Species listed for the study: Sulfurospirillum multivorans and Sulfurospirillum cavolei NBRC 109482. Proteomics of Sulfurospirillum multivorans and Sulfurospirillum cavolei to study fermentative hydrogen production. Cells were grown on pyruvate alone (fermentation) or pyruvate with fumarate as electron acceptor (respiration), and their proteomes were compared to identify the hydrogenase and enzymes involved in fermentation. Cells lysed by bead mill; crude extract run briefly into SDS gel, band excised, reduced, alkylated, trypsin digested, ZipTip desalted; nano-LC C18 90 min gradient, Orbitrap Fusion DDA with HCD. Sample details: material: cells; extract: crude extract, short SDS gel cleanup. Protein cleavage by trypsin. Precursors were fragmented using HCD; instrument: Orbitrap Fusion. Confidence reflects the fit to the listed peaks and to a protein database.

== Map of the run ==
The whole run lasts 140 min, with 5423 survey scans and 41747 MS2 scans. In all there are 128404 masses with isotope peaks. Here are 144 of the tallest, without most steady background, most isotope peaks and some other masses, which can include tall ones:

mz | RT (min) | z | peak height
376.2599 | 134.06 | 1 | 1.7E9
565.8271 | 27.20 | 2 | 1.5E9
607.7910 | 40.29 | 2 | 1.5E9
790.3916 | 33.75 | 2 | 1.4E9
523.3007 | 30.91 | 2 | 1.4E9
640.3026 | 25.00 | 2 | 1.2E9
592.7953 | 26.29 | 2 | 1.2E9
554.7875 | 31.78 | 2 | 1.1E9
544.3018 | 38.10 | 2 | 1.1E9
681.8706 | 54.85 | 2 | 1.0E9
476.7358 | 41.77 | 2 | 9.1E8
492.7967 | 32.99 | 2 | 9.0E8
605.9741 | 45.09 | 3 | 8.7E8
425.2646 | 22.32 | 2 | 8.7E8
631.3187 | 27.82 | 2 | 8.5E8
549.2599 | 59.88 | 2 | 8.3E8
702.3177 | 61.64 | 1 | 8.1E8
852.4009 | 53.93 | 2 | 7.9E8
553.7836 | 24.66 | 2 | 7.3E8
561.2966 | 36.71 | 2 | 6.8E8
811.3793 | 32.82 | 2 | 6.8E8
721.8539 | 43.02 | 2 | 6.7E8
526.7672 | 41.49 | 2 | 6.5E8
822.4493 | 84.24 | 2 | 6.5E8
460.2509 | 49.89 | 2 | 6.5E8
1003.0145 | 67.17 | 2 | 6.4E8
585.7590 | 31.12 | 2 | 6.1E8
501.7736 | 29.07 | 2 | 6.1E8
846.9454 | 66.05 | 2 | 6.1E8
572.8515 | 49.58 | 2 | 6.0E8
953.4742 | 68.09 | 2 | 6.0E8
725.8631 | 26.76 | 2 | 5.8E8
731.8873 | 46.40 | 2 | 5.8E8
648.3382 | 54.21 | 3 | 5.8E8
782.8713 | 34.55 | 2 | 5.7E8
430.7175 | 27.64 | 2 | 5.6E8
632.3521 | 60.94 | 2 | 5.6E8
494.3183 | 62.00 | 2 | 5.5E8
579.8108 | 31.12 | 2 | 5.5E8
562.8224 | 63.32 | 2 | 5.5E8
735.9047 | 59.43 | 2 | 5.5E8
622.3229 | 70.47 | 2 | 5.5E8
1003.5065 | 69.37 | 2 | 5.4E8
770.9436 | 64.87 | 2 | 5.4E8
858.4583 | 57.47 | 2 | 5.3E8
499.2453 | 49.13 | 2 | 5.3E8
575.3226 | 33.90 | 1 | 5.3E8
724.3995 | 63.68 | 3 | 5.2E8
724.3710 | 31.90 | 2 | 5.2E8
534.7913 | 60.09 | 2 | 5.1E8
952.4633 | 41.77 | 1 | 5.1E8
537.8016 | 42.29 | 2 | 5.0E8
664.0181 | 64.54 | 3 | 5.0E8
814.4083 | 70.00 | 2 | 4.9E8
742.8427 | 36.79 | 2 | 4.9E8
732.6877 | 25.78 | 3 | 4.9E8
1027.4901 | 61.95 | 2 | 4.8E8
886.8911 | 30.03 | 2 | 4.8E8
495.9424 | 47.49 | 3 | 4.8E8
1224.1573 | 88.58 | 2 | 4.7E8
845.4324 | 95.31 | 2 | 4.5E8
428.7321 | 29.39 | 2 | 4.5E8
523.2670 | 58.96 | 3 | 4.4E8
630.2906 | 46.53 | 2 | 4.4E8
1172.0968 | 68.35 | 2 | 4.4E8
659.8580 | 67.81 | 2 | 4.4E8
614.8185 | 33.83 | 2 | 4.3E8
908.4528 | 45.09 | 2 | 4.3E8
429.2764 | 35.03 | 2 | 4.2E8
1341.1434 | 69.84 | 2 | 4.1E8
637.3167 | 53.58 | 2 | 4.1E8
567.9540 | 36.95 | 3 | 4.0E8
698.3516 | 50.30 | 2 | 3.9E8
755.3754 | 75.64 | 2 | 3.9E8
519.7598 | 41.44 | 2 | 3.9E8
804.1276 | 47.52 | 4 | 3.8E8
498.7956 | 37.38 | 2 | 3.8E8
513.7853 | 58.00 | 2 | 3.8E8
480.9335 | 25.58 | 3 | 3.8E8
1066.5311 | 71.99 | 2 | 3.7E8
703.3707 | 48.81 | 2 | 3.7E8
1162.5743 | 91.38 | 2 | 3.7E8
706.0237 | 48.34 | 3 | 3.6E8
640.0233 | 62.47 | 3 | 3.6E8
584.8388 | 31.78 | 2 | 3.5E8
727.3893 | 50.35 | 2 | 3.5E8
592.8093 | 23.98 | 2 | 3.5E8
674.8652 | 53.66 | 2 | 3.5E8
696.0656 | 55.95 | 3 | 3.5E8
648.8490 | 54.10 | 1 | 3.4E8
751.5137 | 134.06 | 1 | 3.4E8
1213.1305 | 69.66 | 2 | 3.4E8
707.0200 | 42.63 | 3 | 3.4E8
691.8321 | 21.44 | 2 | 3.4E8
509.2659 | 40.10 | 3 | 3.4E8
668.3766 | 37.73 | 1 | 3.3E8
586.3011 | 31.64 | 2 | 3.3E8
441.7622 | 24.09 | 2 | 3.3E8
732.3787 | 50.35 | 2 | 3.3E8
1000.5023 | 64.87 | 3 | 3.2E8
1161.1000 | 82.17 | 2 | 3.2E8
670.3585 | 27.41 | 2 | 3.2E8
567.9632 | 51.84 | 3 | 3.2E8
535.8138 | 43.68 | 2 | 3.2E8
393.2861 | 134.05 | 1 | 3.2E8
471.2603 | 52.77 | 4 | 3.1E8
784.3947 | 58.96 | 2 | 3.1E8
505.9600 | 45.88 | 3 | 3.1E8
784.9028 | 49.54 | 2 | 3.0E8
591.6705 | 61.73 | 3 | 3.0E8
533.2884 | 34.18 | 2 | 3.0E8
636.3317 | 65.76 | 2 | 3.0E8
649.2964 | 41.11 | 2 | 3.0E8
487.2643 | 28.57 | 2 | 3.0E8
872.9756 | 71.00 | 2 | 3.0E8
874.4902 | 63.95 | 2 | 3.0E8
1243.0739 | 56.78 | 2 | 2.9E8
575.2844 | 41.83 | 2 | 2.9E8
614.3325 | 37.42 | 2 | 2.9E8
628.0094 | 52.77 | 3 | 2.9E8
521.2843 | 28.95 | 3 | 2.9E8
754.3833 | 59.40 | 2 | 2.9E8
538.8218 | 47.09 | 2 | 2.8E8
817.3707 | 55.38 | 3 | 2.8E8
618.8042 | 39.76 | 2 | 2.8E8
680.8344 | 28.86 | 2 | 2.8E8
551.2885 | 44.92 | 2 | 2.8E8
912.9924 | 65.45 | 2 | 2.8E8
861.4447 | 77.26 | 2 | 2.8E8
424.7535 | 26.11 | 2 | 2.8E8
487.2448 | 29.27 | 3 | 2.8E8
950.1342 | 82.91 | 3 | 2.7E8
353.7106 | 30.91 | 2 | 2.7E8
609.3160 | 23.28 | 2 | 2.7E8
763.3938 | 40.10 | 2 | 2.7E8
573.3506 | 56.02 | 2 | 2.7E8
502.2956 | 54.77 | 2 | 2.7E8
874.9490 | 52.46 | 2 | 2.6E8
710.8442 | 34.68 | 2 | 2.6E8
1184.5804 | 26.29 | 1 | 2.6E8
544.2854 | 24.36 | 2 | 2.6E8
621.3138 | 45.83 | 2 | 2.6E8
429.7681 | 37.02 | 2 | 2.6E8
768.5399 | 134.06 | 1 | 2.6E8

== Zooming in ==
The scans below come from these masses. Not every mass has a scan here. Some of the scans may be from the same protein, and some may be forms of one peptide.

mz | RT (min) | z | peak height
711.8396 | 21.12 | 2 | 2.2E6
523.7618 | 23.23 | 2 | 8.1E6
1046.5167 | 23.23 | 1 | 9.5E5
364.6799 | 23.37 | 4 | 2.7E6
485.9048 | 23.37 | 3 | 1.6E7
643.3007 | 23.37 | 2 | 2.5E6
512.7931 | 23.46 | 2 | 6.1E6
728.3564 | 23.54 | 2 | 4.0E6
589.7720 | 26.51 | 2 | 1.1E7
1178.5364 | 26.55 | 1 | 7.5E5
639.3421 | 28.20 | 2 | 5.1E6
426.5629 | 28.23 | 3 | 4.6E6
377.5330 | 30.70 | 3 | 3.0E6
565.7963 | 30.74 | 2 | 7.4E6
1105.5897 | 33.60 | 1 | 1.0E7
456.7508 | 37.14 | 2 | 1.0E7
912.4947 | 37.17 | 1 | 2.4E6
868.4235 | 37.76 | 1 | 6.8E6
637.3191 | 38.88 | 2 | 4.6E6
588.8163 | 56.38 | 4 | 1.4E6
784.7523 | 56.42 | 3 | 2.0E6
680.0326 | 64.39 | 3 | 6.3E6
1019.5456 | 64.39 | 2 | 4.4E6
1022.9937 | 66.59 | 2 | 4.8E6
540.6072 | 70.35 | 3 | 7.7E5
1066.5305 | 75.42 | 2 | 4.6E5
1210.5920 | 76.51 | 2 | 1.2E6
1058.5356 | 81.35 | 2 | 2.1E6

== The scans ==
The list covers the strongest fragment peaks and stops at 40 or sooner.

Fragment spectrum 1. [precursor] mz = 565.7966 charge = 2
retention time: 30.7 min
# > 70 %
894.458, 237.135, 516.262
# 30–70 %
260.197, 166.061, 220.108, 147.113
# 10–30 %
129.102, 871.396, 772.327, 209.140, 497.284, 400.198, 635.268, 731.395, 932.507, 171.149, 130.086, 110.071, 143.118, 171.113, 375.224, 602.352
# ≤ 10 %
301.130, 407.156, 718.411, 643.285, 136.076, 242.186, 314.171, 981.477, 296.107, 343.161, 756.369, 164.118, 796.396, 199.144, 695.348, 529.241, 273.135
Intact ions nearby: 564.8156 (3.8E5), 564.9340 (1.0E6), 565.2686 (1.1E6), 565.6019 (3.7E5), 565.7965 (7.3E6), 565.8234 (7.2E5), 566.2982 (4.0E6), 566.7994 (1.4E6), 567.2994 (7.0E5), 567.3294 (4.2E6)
Interpretation: VHYENLDLK
Conf.: 99%
Protein: TonB-dependent receptor (SMUL_2852, A0AA86APL6)
Annotation: 894.458: y7; 237.135: b2; 516.262: y8++; 260.197: y2; 147.113: y1; 129.102: y1-H2O; 871.396: b7; 209.140: a2; 400.198: b3; 731.395: y6; 130.086: y1-NH3; 110.071: immonium H; 375.224: y3; 602.352: y5; 301.130: internal HY; 407.156: internal YEN; 643.285: b5; 136.076: immonium Y; 242.186: y2-H2O; 343.161: internal NLD; 756.369: b6; 529.241: b4; 273.135: internal HY-CO

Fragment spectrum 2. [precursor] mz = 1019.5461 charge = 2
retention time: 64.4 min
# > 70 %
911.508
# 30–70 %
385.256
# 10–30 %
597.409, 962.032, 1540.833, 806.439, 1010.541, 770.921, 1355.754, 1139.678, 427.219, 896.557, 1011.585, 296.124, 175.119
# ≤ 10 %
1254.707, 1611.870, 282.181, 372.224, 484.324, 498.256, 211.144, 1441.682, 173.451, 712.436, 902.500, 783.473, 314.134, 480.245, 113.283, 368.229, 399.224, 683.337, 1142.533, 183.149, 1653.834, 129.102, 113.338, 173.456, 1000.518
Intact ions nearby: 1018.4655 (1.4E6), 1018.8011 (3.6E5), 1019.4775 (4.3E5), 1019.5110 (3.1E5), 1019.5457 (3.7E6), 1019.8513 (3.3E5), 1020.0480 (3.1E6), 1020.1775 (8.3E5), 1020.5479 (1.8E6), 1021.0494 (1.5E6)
Interpretation: DTPLAGQTDKDLADIVPLR
Conf.: 99%
Protein: TonB-dependent receptor (SMUL_2852, A0AA86APL6)
Annotation: 911.508: y17++; 385.256: y3; 597.409: y5; 962.032: y18++; 1540.833: y14; 806.439: y15++; 1010.541: p-H2O++; 770.921: y14++; 1355.754: y12; 1139.678: y10; 427.219: b4; 896.557: y8; 1011.585: y9; 296.124: b3-H2O; 175.119: y1; 1254.707: y11; 1611.870: y15; 282.181: internal PLA; 484.324: y4; 498.256: b5; 211.144: internal PL; 1441.682: b14; 712.436: y6; 902.500: y17-H2O++; 783.473: y7; 314.134: b3; 480.245: b5-H2O; 368.229: y3-NH3; 399.224: a4; 683.337: b7; 1142.533: b11; 183.149: internal PL-CO; 1653.834: b16

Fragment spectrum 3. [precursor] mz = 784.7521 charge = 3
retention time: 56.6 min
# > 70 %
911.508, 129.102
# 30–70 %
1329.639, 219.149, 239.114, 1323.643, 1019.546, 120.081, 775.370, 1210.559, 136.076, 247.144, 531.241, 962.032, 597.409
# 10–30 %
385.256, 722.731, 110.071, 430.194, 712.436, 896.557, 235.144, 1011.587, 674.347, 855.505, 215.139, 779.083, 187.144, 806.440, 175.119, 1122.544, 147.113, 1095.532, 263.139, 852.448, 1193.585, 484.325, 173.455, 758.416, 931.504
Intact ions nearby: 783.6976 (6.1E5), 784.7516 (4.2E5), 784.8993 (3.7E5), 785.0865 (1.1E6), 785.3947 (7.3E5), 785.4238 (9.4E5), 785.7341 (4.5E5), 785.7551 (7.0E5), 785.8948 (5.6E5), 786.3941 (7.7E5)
Against scan 2, this peptide measures about 314.16 Da heavier. Recurring here: scan 2's y4, y5, y6, y8, y9, y15++, y17++ and y18++.
Interpretation: GEKDTPLAGQTDKDLADIVPLR
Conf.: 99%
Protein: TonB-dependent receptor (SMUL_2852, A0AA86APL6)
Annotation: 911.508: y17++; 1323.643: b13-H2O; 1019.546: y19++; 531.241: b5; 962.032: y18++; 597.409: y5; 385.256: y3; 722.731: y20+++; 430.194: b4; 712.436: y6; 896.557: y8; 1011.587: y9; 779.083: p-NH3+++; 806.440: y15++; 175.119: y1; 484.325: y4

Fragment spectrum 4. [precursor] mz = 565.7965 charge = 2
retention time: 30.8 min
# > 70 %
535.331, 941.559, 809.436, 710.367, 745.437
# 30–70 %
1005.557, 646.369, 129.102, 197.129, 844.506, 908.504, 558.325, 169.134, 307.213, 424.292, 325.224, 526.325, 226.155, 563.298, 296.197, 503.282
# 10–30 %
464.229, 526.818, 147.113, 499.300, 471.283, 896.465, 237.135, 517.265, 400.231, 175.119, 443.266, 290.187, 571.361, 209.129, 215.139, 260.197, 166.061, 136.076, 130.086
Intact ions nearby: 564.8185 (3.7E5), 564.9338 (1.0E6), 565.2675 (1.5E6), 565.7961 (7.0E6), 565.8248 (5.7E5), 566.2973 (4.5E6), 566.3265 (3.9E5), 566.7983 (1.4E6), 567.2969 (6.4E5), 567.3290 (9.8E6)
The same precursor as scan 1 and at about the same time. Recurring here: scan 1's b2, y1 and y2.
Interpretation: VHYENLDLK
Conf.: 90%
Protein: TonB-dependent receptor (SMUL_2852, A0AA86APL6)
Annotation: 129.102: y1-H2O; 147.113: y1; 471.283: y4-NH3; 237.135: b2; 260.197: y2; 136.076: immonium Y; 130.086: y1-NH3

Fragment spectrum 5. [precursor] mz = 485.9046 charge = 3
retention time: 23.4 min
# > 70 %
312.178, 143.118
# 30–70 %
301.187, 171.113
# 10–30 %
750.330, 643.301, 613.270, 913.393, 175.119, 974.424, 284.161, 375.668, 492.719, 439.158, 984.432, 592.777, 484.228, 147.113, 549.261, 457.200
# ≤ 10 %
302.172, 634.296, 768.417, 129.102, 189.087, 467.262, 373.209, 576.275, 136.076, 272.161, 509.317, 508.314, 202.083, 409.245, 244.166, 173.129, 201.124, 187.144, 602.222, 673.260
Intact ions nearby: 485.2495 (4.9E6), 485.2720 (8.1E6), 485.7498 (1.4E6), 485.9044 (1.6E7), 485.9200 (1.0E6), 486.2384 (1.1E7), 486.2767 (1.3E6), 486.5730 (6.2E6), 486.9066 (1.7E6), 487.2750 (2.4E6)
Interpretation: AVTSLAYHEGDHR
Conf.: 99%
Protein: TonB-dependent receptor (SMUL_2852, A0AA86APL6)
Annotation: 312.178: y2; 143.118: a2; 171.113: b2; 750.330: y6; 643.301: y11++; 613.270: y5; 913.393: y7; 175.119: y1; 284.161: internal TSL-H2O; 375.668: y6++; 492.719: y8++; 439.158: internal HEGD; 984.432: y8; 592.777: y10++; 484.228: y4; 549.261: y9++; 457.200: y7++; 302.172: internal TSL; 634.296: y11-H2O++; 189.087: internal TS; 373.209: internal TSLA; 136.076: immonium Y; 272.161: b3; 244.166: a3; 173.129: internal VT-CO; 201.124: internal VT

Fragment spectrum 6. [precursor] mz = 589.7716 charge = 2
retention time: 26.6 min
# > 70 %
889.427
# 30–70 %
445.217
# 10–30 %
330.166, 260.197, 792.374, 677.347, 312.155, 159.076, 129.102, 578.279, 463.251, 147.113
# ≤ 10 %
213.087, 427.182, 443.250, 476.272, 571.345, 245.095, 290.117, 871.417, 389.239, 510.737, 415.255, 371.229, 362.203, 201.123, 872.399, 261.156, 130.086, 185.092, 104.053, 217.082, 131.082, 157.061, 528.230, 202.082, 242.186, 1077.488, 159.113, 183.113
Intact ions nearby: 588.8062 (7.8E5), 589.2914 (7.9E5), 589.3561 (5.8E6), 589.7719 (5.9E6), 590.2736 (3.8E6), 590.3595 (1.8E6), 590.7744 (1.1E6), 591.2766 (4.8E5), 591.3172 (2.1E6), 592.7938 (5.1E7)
Interpretation: TGMPDVDTTNK
Conf.: 99%
Protein: TonB-dependent receptor (SMUL_2852, A0AA86APL6)
Annotation: 889.427: y8; 445.217: y8++; 792.374: y7; 677.347: y6; 312.155: internal PDV; 159.076: b2; 129.102: y1-H2O; 578.279: y5; 463.251: y4; 147.113: y1; 213.087: internal PD; 427.182: internal PDVD; 290.117: b3; 871.417: y8-H2O; 510.737: y9++; 362.203: y3; 872.399: y8-NH3; 261.156: y2; 130.086: y1-NH3; 185.092: internal PD-CO; 104.053: immonium M; 217.082: internal DT; 131.082: a2; 528.230: internal PDVDT; 1077.488: y10

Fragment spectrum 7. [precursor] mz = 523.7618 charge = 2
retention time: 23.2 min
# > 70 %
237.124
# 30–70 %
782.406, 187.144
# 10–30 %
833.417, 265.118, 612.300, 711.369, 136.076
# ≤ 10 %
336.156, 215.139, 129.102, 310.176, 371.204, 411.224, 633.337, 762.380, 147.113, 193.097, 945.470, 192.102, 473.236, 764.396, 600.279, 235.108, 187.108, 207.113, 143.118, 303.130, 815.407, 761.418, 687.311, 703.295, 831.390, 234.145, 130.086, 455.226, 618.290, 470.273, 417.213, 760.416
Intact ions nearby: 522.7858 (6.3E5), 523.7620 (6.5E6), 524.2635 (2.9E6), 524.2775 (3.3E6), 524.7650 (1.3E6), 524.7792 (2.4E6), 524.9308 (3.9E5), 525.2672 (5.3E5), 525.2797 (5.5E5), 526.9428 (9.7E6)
Interpretation: TYAVSNTYK
Conf.: 99%
Protein: TonB-dependent receptor (SMUL_2852, A0AA86APL6)
Annotation: 237.124: a2; 782.406: y7; 265.118: b2; 612.300: y5; 711.369: y6; 136.076: immonium Y; 336.156: b3; 129.102: y1-H2O; 310.176: y2; 411.224: y3; 147.113: y1; 945.470: y8; 473.236: y8++; 764.396: y7-H2O; 235.108: internal YA; 187.108: internal VS; 207.113: internal YA-CO; 303.130: internal SNT; 130.086: y1-NH3; 618.290: b6-H2O; 417.213: b4-H2O
Probably co-isolated: TIAEYVHSK/2 at m/z 524.28, with 215.139: b2; 234.145: y2; 371.204: y3; 470.273: y4; 633.337: y5; 762.380: y6; 833.417: y7

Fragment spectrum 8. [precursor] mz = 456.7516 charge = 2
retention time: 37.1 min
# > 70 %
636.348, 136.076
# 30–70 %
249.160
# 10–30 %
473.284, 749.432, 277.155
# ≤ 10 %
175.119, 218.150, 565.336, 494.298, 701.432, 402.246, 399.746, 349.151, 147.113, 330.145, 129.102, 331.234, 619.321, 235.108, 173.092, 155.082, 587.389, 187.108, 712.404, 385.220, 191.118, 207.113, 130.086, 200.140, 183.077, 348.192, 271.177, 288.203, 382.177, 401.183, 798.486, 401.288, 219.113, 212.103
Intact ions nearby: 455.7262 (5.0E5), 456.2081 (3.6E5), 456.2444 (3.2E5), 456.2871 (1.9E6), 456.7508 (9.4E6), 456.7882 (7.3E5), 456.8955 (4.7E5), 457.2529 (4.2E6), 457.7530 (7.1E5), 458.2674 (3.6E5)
Interpretation: YLYANLR
Conf.: 99%
Protein: TonB-dependent receptor (SMUL_2852, A0AA86APL6)
Annotation: 636.348: y5; 136.076: immonium Y; 249.160: a2; 473.284: y4; 749.432: y6; 277.155: b2; 175.119: y1; 402.246: y3; 349.151: internal YAN; 619.321: y5-NH3; 235.108: internal YA; 385.220: y3-NH3; 207.113: internal YA-CO; 348.192: internal LYA; 271.177: y2-NH3; 288.203: y2
Probably co-isolated: LPNSVIIR/2 at m/z 456.29, with 401.288: y3; 587.389: y5; 701.432: y6; 798.486: y7

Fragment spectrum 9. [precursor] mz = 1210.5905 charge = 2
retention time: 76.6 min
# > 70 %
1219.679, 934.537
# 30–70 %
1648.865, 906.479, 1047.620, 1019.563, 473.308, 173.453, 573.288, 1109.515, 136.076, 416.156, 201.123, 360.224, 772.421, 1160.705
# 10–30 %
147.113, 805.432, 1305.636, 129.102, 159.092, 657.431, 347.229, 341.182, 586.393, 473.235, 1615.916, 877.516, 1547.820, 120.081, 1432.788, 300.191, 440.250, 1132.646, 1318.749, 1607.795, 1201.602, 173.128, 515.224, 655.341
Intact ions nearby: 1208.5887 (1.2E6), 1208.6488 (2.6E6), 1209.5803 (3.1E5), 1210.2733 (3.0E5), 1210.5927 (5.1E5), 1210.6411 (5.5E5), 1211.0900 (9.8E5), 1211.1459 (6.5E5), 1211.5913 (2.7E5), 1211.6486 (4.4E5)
Interpretation: WDNVDSDNGEQILGGYAILNVK
Conf.: 99%
Protein: TonB-dependent receptor (SMUL_2852, A0AA86APL6)
Annotation: 934.537: y9; 1047.620: y10; 473.308: y4; 136.076: immonium Y; 416.156: b3; 360.224: y3; 1160.705: y11; 147.113: y1; 129.102: y1-H2O; 159.092: immonium W; 657.431: y6; 586.393: y5; 877.516: y8; 515.224: b4
Probably co-isolated: SLVSATNVTDNVSIITSEELSLK/2 at m/z 1210.65, with 201.123: b2; 300.191: b3; 347.229: y3; 772.421: b8; 805.432: y7; 906.479: y8; 1019.563: y9; 1132.646: y10; 1201.602: b12; 1219.679: y11; 1318.749: y12; 1432.788: y13; 1547.820: y14; 1648.865: y15

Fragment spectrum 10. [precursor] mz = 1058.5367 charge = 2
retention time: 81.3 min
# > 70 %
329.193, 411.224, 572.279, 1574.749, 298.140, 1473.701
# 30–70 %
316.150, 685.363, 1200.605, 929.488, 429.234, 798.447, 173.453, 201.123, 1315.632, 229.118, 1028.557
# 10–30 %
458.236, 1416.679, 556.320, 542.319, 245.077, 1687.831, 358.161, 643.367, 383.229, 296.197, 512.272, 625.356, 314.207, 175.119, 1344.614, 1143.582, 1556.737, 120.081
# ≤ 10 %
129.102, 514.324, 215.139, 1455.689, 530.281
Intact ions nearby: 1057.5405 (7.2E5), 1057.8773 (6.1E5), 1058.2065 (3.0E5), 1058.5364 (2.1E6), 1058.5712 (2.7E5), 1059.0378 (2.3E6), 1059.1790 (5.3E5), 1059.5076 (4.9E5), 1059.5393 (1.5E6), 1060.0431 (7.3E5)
Interpretation: DLSLLTGTDGDVMLINEPGR
Conf.: 99%
Protein: TonB-dependent receptor (SMUL_2852, A0AA86APL6)
Annotation: 329.193: y3; 411.224: b4-H2O; 572.279: y5; 1574.749: y15; 298.140: b3-H2O; 1473.701: y14; 316.150: b3; 685.363: y6; 1200.605: y11; 929.488: y8; 429.234: b4; 798.447: y7; 201.123: a2; 1315.632: y12; 229.118: b2; 1028.557: y9; 458.236: y4; 1416.679: y13; 542.319: b5; 1687.831: y16; 643.367: b6; 296.197: internal LSL-H2O; 625.356: b6-H2O; 314.207: internal LSL; 175.119: y1; 1143.582: y10; 1556.737: y15-H2O; 514.324: a5; 215.139: internal LT; 1455.689: y14-H2O

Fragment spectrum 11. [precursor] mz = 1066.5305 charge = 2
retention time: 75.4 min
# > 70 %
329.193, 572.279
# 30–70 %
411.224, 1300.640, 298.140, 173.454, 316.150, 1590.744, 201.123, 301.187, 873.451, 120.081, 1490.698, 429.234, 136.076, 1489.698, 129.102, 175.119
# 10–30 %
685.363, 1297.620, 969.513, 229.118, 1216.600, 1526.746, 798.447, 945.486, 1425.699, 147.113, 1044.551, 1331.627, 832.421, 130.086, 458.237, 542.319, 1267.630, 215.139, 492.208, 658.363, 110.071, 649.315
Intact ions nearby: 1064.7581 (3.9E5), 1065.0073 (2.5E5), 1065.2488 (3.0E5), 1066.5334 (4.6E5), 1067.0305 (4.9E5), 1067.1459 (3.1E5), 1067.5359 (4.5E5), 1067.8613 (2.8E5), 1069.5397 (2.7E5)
Compared with scan 10, the neutral mass is about 15.99 Da heavier. The peaks in common include scan 10's b4, b5, y1, y3, y4, y5, y6 and y7. Moved by the same mass: scan 10's y8 to 945.486, y9 to 1044.551, y11 to 1216.600, y12 to 1331.627, y14 to 1489.698.
Interpretation: DLSLLTGTDGDVM[Oxidation]LINEPGR
Conf.: 99%
Protein: TonB-dependent receptor (SMUL_2852, A0AA86APL6)
Annotation: 329.193: y3; 572.279: y5; 411.224: b4-H2O; 298.140: b3-H2O; 316.150: b3; 1590.744: y15; 201.123: a2; 1490.698: y14 isotope; 429.234: b4; 1489.698: y14; 175.119: y1; 685.363: y6; 229.118: b2; 1216.600: y11; 1526.746: y15-CH4SO; 798.447: y7; 945.486: y8; 1425.699: y14-CH4SO; 1044.551: y9; 1331.627: y12; 458.237: y4; 542.319: b5; 1267.630: y12-CH4SO; 215.139: internal LT

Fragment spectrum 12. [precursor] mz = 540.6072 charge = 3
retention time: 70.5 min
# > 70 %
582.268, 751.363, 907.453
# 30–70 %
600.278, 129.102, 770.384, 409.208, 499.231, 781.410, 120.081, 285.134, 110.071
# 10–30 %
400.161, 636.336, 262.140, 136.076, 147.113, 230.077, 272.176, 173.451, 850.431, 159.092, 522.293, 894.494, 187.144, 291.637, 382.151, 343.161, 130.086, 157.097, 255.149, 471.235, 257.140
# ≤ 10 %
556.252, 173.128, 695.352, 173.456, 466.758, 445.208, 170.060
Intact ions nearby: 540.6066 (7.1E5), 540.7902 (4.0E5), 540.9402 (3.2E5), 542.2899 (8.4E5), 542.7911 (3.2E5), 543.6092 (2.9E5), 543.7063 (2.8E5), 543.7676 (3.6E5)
Interpretation: HFDVTLGVDNLFDK
Conf.: 99%
Protein: TonB-dependent receptor (SMUL_2852, A0AA86APL6)
Annotation: 582.268: b5-H2O; 751.363: y6; 907.453: y8; 600.278: b5; 129.102: y1-H2O; 770.384: b7; 409.208: y3; 499.231: b4; 120.081: immonium F; 285.134: b2; 110.071: immonium H; 400.161: b3; 636.336: y5; 262.140: y2; 147.113: y1; 230.077: internal DN; 850.431: y7; 522.293: y4; 291.637: b5-H2O++; 382.151: b3-H2O; 343.161: internal DNL; 130.086: y1-NH3; 157.097: internal GV; 471.235: a4; 257.140: a2; 695.352: b6-H2O

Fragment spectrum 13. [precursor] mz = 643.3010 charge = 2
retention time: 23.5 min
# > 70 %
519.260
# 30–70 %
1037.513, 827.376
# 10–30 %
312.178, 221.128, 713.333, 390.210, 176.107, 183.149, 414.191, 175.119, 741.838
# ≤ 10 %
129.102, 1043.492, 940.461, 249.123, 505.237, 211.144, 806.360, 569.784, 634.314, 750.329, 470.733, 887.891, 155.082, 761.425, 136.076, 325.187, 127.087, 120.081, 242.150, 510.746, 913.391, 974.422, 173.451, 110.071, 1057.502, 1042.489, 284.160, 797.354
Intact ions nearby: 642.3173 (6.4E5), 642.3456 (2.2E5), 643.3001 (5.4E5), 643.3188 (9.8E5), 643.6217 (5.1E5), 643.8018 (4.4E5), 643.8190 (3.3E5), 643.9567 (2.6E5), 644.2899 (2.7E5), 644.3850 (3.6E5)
Relative to scan 5, the neutral mass is about 170.10 Da lighter. The two peak together, so the shorter may have broken off the longer in the ion source. Shared peaks include that scan's y1, y2, y6 and y7.
Interpretation: TSLAYHEGDHR
Conf.: 80%
Protein: TonB-dependent receptor (SMUL_2852, A0AA86APL6), if the peptide is right
Annotation: 312.178: y2; 175.119: y1; 750.329: y6; 136.076: immonium Y; 913.391: y7; 974.422: b9; 110.071: immonium H; 284.160: b3-H2O

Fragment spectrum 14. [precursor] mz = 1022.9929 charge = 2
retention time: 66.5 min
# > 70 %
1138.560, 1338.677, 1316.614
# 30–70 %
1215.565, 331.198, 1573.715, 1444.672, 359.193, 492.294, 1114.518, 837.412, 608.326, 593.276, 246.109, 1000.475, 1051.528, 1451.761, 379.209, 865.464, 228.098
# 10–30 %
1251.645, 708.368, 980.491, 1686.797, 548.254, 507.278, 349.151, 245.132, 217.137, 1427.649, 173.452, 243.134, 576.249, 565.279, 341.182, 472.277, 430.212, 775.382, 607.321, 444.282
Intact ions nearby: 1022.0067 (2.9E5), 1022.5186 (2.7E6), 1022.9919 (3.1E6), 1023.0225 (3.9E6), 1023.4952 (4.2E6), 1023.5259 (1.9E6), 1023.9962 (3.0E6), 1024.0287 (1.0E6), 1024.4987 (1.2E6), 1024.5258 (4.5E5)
Interpretation: STGILEQTTNYETDLGFR
Conf.: 99%
Protein: TonB-dependent receptor (SMUL_2852, A0AA86APL6)
Annotation: 1316.614: y11; 1215.565: y10; 331.198: a4; 1573.715: y13; 1444.672: y12; 359.193: b4; 492.294: y4; 1114.518: y9; 837.412: y7; 246.109: b3; 1000.475: y8; 379.209: y3; 228.098: b3-H2O; 708.368: y6; 1686.797: y14; 1427.649: y12-NH3; 243.134: internal LE; 341.182: b4-H2O; 472.277: b5; 607.321: y5; 444.282: a5
Probably co-isolated: LMANYISISADGTVTGTTTK/2 at m/z 1022.52, with 245.132: b2; 430.212: b4; 507.278: y5; 593.276: b5; 608.326: y6; 865.464: y9; 980.491: y10; 1051.528: y11; 1138.560: y12; 1251.645: y13; 1338.677: y14; 1451.761: y15

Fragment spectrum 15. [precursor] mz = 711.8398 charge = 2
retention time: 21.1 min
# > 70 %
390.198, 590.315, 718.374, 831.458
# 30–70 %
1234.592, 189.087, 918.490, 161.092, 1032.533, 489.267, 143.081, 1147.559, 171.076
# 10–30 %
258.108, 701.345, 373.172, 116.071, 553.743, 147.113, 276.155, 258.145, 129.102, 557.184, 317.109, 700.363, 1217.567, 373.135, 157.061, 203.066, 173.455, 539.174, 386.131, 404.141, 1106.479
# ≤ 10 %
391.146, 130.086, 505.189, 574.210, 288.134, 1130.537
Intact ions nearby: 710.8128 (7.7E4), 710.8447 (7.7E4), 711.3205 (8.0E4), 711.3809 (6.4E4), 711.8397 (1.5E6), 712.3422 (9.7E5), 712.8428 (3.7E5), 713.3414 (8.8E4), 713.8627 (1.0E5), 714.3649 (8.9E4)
Interpretation: STSDNSLQTVNEK
Conf.: 99%
Protein: Outer membrane protein (SMUL_0573, A0AA86ALS1)
Annotation: 390.198: y3; 590.315: y5; 718.374: y6; 831.458: y7; 1234.592: y11; 189.087: b2; 918.490: y8; 161.092: a2; 1032.533: y9; 489.267: y4; 1147.559: y10; 171.076: b2-H2O; 258.108: b3-H2O; 701.345: y6-NH3; 373.172: y3-NH3; 147.113: y1; 276.155: y2; 258.145: y2-H2O; 129.102: y1-H2O; 317.109: internal SDN; 700.363: y6-H2O; 1217.567: y11-NH3; 373.135: b4-H2O; 203.066: internal SD; 404.141: internal SDNS; 391.146: b4; 130.086: y1-NH3; 505.189: b5; 574.210: b6-H2O; 1130.537: y10-NH3

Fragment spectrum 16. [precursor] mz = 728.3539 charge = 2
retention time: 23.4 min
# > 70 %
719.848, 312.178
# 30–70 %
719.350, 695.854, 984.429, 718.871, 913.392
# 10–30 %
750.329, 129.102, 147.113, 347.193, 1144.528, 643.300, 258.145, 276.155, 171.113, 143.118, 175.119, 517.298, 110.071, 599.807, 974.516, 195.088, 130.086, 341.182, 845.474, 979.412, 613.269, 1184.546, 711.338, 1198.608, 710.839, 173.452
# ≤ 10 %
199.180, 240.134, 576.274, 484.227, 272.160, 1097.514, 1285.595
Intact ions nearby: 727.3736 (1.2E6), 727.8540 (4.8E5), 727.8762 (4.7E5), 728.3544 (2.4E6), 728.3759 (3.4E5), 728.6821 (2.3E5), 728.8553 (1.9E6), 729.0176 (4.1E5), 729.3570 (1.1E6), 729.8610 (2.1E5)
The same neutral mass as scan 5, at another charge and at about the same time. Recurring here: that scan's y1, y2, y4, y5, y6, y7, y8 and y11++.
Interpretation: AVTSLAYHEGDHR
Conf.: 99%
Protein: TonB-dependent receptor (SMUL_2852, A0AA86APL6)
Annotation: 719.848: p-H2O++ isotope; 312.178: y2; 719.350: p-H2O++; 984.429: y8; 913.392: y7; 750.329: y6; 1144.528: b11; 643.300: y11++; 171.113: b2; 143.118: a2; 175.119: y1; 110.071: immonium H; 341.182: b4-H2O; 613.269: y5; 1184.546: y10; 484.227: y4; 272.160: b3; 1097.514: y9; 1285.595: y11

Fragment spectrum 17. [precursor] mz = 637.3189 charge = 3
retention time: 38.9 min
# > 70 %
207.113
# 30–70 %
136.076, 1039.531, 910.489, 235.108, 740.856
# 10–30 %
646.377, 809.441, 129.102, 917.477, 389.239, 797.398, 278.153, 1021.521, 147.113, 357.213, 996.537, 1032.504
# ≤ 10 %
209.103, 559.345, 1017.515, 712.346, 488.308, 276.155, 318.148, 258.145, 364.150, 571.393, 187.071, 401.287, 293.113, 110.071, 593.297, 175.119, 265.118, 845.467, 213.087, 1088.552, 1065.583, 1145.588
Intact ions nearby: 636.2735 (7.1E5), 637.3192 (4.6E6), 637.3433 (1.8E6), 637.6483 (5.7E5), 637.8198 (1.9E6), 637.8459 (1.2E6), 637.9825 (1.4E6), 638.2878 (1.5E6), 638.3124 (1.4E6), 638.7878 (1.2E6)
Interpretation: unassigned
Several fragments fit a peptide of similar m/z: KLDPNIVTDMK/2 at m/z 637.34, with 147.113: y1; 278.153: y2; 357.213: b3; 593.297: y5; 917.477: y8; 996.537: b9; 1032.504: y9; 1145.588: y10

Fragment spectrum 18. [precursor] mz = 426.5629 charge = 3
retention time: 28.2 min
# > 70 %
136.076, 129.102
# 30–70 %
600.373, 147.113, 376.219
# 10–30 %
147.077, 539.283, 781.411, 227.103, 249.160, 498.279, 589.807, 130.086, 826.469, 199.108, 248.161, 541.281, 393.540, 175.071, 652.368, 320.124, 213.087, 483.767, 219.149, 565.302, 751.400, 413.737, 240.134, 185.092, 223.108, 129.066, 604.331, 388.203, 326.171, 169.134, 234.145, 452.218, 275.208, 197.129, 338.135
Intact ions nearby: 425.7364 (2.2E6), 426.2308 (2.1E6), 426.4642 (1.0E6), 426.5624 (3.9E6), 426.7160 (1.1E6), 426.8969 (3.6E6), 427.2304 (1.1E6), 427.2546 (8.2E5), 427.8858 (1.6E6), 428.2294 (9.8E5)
Interpretation: VPDGKELYGATK
Conf.: 99%
Protein: TonB-dependent receptor (SMUL_2852, A0AA86APL6)
Annotation: 136.076: immonium Y; 129.102: y1-H2O; 147.113: y1; 376.219: y4; 539.283: y5; 781.411: y7; 589.807: y11++; 130.086: y1-NH3; 248.161: y2; 541.281: y10++; 393.540: y11+++; 652.368: y6; 213.087: internal PD; 483.767: y9++; 240.134: b5-H2O++; 185.092: internal PD-CO; 129.066: internal GA; 169.134: a2; 197.129: b2

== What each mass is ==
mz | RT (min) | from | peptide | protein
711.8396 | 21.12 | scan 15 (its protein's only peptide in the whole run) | STSDNSLQTVNEK | Outer membrane protein (A0AA86ALS1) (rests on one peptide)
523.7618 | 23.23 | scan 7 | TYAVSNTYK | TonB-dependent receptor (A0AA86APL6)
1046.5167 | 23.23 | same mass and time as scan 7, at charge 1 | TYAVSNTYK | TonB-dependent receptor (A0AA86APL6)
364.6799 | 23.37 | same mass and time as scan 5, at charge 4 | AVTSLAYHEGDHR | TonB-dependent receptor (A0AA86APL6)
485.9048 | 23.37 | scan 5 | AVTSLAYHEGDHR | TonB-dependent receptor (A0AA86APL6)
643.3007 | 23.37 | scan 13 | TSLAYHEGDHR (uncertain) | TonB-dependent receptor (A0AA86APL6), if the peptide is right
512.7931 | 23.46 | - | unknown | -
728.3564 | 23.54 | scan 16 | AVTSLAYHEGDHR | TonB-dependent receptor (A0AA86APL6)
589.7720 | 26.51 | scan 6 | TGMPDVDTTNK | TonB-dependent receptor (A0AA86APL6)
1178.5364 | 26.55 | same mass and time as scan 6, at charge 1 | TGMPDVDTTNK | TonB-dependent receptor (A0AA86APL6)
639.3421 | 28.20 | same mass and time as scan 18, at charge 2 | VPDGKELYGATK | TonB-dependent receptor (A0AA86APL6)
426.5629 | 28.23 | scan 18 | VPDGKELYGATK | TonB-dependent receptor (A0AA86APL6)
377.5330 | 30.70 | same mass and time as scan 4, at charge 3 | VHYENLDLK | TonB-dependent receptor (A0AA86APL6)
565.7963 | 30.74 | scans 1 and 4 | VHYENLDLK | TonB-dependent receptor (A0AA86APL6)
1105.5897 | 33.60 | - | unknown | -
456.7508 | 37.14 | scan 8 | YLYANLR | TonB-dependent receptor (A0AA86APL6)
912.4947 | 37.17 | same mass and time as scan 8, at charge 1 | YLYANLR | TonB-dependent receptor (A0AA86APL6)
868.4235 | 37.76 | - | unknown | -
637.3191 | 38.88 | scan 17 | unknown | -
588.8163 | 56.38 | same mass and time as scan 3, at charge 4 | GEKDTPLAGQTDKDLADIVPLR | TonB-dependent receptor (A0AA86APL6)
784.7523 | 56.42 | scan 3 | GEKDTPLAGQTDKDLADIVPLR | TonB-dependent receptor (A0AA86APL6)
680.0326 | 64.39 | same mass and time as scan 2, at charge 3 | DTPLAGQTDKDLADIVPLR | TonB-dependent receptor (A0AA86APL6)
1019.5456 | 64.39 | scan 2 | DTPLAGQTDKDLADIVPLR | TonB-dependent receptor (A0AA86APL6)
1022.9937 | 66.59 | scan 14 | STGILEQTTNYETDLGFR | TonB-dependent receptor (A0AA86APL6)
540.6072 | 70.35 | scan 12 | HFDVTLGVDNLFDK | TonB-dependent receptor (A0AA86APL6)
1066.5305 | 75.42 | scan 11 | DLSLLTGTDGDVM[Oxidation]LINEPGR | TonB-dependent receptor (A0AA86APL6)
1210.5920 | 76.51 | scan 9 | WDNVDSDNGEQILGGYAILNVK | TonB-dependent receptor (A0AA86APL6)
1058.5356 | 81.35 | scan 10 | DLSLLTGTDGDVMLINEPGR | TonB-dependent receptor (A0AA86APL6)

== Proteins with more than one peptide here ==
- Scans 1, 2, 3, 4, 5, 6, 7, 8, 9, 10, 11, 12, 14, 16 and 18: 12 peptides of TonB-dependent receptor (SMUL_2852, A0AA86APL6). These scans cover residues 361-371, 443-481, 535-569, 580-601 and 609-658 of its 661 residues. Scan 13 may belong here too.